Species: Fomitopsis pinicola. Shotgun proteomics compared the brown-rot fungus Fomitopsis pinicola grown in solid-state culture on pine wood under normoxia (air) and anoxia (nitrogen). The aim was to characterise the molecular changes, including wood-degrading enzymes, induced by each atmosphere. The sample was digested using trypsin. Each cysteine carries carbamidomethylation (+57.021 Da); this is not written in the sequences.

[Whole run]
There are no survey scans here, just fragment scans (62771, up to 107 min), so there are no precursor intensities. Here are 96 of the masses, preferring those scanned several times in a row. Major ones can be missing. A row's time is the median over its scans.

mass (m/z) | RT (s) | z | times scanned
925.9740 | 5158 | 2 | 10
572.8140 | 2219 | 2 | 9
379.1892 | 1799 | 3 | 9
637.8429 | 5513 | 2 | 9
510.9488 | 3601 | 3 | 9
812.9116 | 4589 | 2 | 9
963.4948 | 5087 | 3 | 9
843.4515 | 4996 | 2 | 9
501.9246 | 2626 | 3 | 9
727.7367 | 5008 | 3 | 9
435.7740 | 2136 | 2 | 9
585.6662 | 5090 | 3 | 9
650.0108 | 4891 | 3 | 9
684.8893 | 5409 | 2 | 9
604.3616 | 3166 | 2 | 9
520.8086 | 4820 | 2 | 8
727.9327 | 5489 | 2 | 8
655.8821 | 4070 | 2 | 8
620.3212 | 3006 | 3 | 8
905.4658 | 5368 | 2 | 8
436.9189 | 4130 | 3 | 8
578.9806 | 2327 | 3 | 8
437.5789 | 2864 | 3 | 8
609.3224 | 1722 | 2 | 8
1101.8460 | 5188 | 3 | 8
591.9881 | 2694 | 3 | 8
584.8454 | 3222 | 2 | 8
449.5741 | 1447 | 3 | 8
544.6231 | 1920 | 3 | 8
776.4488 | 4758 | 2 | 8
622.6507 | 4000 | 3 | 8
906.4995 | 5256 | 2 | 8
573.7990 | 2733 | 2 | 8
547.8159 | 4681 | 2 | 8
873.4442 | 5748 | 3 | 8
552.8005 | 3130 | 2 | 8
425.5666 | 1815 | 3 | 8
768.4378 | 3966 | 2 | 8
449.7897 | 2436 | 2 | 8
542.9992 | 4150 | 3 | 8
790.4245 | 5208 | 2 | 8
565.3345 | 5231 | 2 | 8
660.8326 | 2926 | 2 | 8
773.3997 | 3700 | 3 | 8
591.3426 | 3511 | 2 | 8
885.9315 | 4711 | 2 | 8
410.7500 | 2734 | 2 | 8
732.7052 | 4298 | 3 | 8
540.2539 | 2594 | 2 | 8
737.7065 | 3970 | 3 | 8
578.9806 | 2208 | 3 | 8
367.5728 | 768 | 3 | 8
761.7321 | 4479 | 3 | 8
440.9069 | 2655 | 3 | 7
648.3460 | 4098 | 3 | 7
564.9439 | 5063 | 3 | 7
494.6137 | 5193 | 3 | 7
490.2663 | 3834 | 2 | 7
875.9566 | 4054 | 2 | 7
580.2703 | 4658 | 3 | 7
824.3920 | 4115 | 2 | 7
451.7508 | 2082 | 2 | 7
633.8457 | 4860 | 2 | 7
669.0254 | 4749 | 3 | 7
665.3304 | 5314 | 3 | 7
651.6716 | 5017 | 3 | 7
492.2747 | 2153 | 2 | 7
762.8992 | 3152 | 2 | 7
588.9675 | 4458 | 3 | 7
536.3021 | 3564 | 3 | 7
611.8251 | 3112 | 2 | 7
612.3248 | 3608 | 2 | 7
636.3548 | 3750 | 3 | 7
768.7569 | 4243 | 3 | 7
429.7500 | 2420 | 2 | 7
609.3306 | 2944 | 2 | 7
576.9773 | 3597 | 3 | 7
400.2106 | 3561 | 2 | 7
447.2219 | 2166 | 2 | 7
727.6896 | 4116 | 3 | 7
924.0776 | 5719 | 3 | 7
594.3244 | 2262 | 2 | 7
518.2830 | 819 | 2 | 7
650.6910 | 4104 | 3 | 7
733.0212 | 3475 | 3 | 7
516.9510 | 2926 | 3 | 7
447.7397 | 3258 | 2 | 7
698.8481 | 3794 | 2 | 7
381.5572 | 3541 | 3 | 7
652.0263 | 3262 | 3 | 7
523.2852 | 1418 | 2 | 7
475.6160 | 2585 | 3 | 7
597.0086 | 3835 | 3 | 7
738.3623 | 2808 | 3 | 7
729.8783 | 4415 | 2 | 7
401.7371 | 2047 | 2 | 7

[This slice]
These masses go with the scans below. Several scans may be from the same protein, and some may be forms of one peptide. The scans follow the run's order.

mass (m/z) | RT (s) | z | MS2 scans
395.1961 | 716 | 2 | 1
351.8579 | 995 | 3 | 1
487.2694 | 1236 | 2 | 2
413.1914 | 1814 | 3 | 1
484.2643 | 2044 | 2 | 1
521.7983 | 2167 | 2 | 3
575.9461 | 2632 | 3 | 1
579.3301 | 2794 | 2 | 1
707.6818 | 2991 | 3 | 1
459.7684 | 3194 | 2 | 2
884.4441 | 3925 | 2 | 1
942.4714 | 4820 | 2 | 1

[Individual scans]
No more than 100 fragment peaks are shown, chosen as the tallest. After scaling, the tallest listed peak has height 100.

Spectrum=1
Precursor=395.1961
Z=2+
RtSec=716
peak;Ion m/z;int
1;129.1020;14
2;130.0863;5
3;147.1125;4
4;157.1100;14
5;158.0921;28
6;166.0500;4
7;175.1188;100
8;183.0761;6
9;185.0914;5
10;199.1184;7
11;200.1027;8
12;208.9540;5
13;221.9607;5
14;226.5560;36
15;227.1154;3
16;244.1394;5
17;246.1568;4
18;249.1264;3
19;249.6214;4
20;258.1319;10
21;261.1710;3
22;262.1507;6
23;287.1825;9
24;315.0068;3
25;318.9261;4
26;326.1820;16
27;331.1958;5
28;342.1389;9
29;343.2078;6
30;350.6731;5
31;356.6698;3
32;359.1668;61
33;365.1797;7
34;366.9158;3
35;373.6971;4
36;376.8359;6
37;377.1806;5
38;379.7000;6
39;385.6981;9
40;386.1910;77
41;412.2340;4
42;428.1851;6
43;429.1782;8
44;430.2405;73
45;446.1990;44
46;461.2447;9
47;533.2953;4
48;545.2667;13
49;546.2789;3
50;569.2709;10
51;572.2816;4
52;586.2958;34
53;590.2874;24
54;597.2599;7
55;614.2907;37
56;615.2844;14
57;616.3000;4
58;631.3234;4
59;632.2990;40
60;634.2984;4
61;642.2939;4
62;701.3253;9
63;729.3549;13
Hits:
  AQEAQSR	long shot, 25%
  none of these	likely, 75%
Peak annotations: y1 175.1188; precursor-H2O++ 386.1910; y1-NH3 158.0921; y5 590.2874; y1-H2O 157.1100; y6-NH3 701.3253; y4 461.2447; b2 200.1027; b6-H2O 597.2599; b2-NH3 183.0761; y2 262.1507; y6-H2O++ 350.6731; y2-H2O 244.1394; y5-H2O 572.2816
Likely interfering peptide: RSDSPAR, charge 2, m/z 394.70; its peaks: y2 246.1568; y3 343.2078; b3 359.1668; y4 430.2405; b4 446.1990; y5 545.2667; b6 614.2907; y6 632.2990

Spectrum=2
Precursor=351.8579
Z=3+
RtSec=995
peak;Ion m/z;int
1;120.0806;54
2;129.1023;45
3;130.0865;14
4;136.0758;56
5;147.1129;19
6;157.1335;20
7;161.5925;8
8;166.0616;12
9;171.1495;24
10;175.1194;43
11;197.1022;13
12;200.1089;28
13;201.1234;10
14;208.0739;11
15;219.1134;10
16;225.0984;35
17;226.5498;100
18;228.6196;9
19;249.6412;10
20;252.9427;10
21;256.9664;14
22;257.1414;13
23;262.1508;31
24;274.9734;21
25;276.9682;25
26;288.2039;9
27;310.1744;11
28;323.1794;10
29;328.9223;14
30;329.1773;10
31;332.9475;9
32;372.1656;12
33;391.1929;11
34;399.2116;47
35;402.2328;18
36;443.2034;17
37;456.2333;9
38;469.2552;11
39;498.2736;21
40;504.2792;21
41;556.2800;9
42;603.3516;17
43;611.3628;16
Hits:
  SHFALVHSR	near certain, 99%
Peak annotations: immonium F 120.0806; y3 399.2116; y1 175.1194; b2 225.0984; y2 262.1508; y3++ 200.1089; y4 498.2736; b4 443.2034; y5 611.3628; a2 197.1022; b3 372.1656; int. HFAL 469.2552; y4++ 249.6412; b5 556.2800

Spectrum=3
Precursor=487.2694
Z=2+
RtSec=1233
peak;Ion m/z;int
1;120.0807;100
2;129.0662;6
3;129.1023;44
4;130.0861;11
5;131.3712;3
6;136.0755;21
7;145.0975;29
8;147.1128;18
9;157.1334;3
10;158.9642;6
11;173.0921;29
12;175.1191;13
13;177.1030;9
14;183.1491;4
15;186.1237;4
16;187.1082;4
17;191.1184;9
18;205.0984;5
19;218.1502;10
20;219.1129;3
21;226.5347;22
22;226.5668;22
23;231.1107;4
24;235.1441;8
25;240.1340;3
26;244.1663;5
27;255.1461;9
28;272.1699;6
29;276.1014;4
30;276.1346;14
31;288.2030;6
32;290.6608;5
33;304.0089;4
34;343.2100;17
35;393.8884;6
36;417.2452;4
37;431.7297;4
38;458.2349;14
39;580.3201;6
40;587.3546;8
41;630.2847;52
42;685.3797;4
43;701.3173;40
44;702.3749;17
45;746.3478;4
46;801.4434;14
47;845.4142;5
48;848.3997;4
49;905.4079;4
Hits:
  TAVDVAAGAAK	near certain, 99%
Peak annotations: y1-H2O 129.1023; a2 145.0975; b2 173.0921; y1 147.1128; y8 702.3749; y9 801.4434; y1-NH3 130.0861; y2 218.1502; y7 587.3546; a3 244.1663; y5 417.2452

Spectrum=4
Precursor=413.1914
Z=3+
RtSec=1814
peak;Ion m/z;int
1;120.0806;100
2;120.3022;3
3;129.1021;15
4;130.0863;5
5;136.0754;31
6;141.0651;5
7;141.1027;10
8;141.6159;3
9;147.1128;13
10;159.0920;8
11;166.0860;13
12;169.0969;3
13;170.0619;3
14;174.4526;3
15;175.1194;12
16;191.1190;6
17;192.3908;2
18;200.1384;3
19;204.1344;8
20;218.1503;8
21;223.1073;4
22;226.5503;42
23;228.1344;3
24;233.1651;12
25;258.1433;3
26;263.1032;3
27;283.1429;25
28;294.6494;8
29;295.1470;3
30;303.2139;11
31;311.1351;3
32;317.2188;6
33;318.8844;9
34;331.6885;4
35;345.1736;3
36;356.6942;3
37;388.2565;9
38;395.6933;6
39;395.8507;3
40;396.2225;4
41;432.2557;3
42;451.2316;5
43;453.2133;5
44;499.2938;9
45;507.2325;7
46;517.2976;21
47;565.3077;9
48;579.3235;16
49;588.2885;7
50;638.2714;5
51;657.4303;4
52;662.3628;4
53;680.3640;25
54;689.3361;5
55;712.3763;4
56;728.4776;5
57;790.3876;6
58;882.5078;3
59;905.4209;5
Hits:
  GGAFDTTHFER	near certain, 99%
Peak annotations: immonium F 120.0806; y1 175.1194; y4++ 294.6494; y4 588.2885; y6 790.3876; y6++ 395.6933; y7++ 453.2133; y5 689.3361; y7 905.4209; y3 451.2316; y5++ 345.1736

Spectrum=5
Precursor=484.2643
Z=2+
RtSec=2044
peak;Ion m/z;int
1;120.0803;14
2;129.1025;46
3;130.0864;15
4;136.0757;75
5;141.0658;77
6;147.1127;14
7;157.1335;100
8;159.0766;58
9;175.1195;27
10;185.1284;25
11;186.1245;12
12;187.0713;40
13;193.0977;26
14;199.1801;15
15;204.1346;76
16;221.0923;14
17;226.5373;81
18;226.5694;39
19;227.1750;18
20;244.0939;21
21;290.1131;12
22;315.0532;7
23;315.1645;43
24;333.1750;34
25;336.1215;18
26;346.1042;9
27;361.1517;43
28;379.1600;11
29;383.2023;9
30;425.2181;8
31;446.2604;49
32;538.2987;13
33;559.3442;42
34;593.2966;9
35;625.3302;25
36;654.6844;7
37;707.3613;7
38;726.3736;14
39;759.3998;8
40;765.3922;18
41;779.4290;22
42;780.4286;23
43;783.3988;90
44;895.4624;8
Hits:
  ALGTSLSYR	near certain, 99%
Peak annotations: a2 157.1335; y7 783.3988; immonium Y 136.0757; y1 175.1195; y5 625.3302; b2 185.1284; y7-H2O 765.3922; y6 726.3736; y4 538.2987; y7-H2O++ 383.2023; y3 425.2181
Likely interfering peptide: ADGYILEGK, charge 2, m/z 483.25; its peaks: y1 147.1127; b2 187.0713; y2 204.1346; b3 244.0939; y3 333.1750; y4 446.2604; y5 559.3442; y7 779.4290

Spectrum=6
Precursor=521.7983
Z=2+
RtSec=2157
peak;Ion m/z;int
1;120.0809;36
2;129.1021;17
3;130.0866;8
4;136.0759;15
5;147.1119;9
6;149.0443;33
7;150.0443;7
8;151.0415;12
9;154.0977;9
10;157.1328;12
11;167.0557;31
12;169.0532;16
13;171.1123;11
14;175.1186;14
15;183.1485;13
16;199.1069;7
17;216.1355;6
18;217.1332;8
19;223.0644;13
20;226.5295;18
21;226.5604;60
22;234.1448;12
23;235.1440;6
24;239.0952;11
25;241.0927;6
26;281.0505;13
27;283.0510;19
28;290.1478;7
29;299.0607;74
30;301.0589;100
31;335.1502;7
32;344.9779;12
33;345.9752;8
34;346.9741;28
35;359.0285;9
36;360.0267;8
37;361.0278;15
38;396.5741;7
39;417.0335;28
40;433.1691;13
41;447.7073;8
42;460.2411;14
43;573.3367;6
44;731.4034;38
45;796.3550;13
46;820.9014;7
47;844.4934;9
Hits:
  TPISALSPTR	very likely, 90%
Peak annotations: y7 731.4034; y1 175.1186; a2 171.1123; y8 844.4934; b2 199.1069; y5 573.3367

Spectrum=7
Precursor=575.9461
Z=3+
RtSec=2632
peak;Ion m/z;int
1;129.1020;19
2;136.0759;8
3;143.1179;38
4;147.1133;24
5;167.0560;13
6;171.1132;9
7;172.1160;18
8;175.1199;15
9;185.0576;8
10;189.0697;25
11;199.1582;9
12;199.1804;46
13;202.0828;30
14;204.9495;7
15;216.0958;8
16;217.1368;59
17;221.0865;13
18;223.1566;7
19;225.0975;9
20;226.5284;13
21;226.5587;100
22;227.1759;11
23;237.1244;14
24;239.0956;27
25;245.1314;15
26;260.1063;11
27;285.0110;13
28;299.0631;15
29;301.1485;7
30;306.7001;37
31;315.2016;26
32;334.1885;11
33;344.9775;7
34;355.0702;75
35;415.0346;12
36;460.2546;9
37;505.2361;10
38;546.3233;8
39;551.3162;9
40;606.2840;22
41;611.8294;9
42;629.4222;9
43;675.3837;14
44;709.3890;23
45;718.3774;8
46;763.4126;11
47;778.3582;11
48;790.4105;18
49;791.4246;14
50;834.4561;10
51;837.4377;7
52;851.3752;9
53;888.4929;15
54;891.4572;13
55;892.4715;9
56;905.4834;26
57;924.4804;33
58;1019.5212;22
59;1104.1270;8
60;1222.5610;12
Hits:
  GLPVHIECDVTNTDR	very likely, 90%
Peak annotations: a2 143.1179; y5 606.2840; y1 175.1199; y10 1222.5610; y13++ 778.3582; y4 505.2361; b2 171.1132
Likely interfering peptide: MGATDFVNPAK, charge 2, m/z 575.78; its peaks: y1 147.1133; b2 189.0697; b3 260.1063; y3 315.2016; y6 675.3837; y7 790.4105; y8 891.4572; y10 1019.5212

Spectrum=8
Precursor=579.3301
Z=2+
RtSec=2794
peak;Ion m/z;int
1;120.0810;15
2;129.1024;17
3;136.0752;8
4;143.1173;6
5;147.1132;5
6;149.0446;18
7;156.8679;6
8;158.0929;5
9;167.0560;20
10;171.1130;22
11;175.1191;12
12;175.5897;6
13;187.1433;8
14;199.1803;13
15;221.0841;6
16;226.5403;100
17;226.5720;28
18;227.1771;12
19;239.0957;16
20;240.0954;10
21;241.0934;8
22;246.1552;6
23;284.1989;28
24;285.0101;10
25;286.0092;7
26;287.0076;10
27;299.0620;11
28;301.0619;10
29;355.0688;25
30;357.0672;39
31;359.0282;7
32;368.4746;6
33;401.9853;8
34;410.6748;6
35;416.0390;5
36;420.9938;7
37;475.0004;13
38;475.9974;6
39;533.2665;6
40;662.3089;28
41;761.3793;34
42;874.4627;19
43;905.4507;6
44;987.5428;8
Hits:
  VALLVETGEAR	near certain, 99%
Peak annotations: y7 761.3793; y6 662.3089; b3 284.1989; b2 171.1130; y8 874.4627; y1 175.1191; y9 987.5428; y5 533.2665; y2 246.1552; a2 143.1173; y1-NH3 158.0929

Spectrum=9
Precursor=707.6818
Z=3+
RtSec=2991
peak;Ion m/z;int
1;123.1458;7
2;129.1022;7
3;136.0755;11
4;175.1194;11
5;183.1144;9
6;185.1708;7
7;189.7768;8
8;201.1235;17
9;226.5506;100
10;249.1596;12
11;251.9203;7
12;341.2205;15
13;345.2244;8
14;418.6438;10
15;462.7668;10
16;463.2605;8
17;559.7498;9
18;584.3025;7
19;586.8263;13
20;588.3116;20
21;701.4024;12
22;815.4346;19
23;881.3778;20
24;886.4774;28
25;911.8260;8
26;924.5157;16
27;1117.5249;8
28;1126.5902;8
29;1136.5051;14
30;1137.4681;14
Hits:
  SGGEAHINDPSAVANLQDAVR	very likely, 90%
Peak annotations: y8 886.4774; b9 881.3778; y5 588.3116; y7 815.4346; b12 1136.5051; y6 701.4024; y1 175.1194; b12-H2O++ 559.7498; y3 345.2244; y11-NH3 1126.5902

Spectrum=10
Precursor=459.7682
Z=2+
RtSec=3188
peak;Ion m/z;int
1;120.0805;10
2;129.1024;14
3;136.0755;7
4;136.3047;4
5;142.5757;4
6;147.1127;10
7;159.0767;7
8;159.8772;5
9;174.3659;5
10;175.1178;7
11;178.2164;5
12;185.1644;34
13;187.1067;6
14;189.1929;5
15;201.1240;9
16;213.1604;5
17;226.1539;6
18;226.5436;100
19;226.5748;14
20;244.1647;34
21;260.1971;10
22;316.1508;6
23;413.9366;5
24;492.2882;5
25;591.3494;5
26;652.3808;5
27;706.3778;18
Hits:
  VIDVTFPK	near certain, 99%
Peak annotations: y2 244.1647; a2 185.1644; y6 706.3778; y1-H2O 129.1024; y1 147.1127; immonium F 120.0805; y2-H2O 226.1539; int. DVT 316.1508; b2 213.1604; y4 492.2882; y5 591.3494

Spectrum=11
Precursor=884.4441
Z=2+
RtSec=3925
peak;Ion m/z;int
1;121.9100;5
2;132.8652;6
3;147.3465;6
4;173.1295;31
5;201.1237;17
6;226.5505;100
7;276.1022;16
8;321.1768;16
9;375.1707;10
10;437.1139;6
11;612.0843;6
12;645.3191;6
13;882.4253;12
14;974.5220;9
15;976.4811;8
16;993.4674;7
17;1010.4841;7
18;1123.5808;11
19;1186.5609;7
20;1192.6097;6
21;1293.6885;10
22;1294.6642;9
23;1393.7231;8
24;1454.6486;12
Hits:
  SLLDSELQNGNYISSK	very likely, 90%
Peak annotations: a2 173.1295; b2 201.1237; y3 321.1768; y13 1454.6486; y8 882.4253; y10 1123.5808; y9-NH3 993.4674; y9 1010.4841; b6 645.3191

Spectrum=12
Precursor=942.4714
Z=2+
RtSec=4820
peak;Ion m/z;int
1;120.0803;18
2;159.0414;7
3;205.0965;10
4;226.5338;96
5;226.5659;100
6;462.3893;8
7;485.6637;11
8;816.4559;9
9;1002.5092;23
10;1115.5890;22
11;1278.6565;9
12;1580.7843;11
Hits:
  FGVTSNYLADADELQIK	very likely, 90%
Peak annotations: y9 1002.5092; y10 1115.5890; immonium F 120.0803; y14 1580.7843; b2 205.0965; y11 1278.6565; y7 816.4559

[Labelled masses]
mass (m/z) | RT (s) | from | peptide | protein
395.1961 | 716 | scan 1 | AQEAQSR (only a guess) | Uncharacterized protein (S8DUL2), if the peptide is right
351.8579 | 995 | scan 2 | SHFALVHSR | Glutamate synthase [NADH] (S8ELY4)
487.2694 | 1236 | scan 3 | TAVDVAAGAAK | Uncharacterized protein (S8DUL2)
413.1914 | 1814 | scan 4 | GGAFDTTHFER | Glutamate synthase [NADH] (S8ELY4)
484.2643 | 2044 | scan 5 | ALGTSLSYR | Glutamate synthase [NADH] (S8ELY4)
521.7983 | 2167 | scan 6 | TPISALSPTR | Glutamate synthase [NADH] (S8ELY4)
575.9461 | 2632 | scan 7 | GLPVHIECDVTNTDR | Glutamate synthase [NADH] (S8ELY4)
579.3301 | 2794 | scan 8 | VALLVETGEAR | Glutamate synthase [NADH] (S8ELY4)
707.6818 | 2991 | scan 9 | SGGEAHINDPSAVANLQDAVR | Glutamate synthase [NADH] (S8ELY4)
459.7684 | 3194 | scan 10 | VIDVTFPK | Glutamate synthase [NADH] (S8ELY4)
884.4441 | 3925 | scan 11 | SLLDSELQNGNYISSK | Glutamate synthase [NADH] (S8ELY4)
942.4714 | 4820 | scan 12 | FGVTSNYLADADELQIK | Glutamate synthase [NADH] (S8ELY4)

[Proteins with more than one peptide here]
- Scans 2, 4, 5, 6, 7, 8, 9, 10, 11 and 12: 10 peptides of Glutamate synthase [NADH] (FOMPIDRAFT_1044546, S8ELY4, Fomitopsis schrenkii). These scans cover residues 207-217, 271-279, 646-653, 718-728, 866-886, 1000-1016, 1314-1337, 1599-1608 and 1907-1922 of its 2153 residues.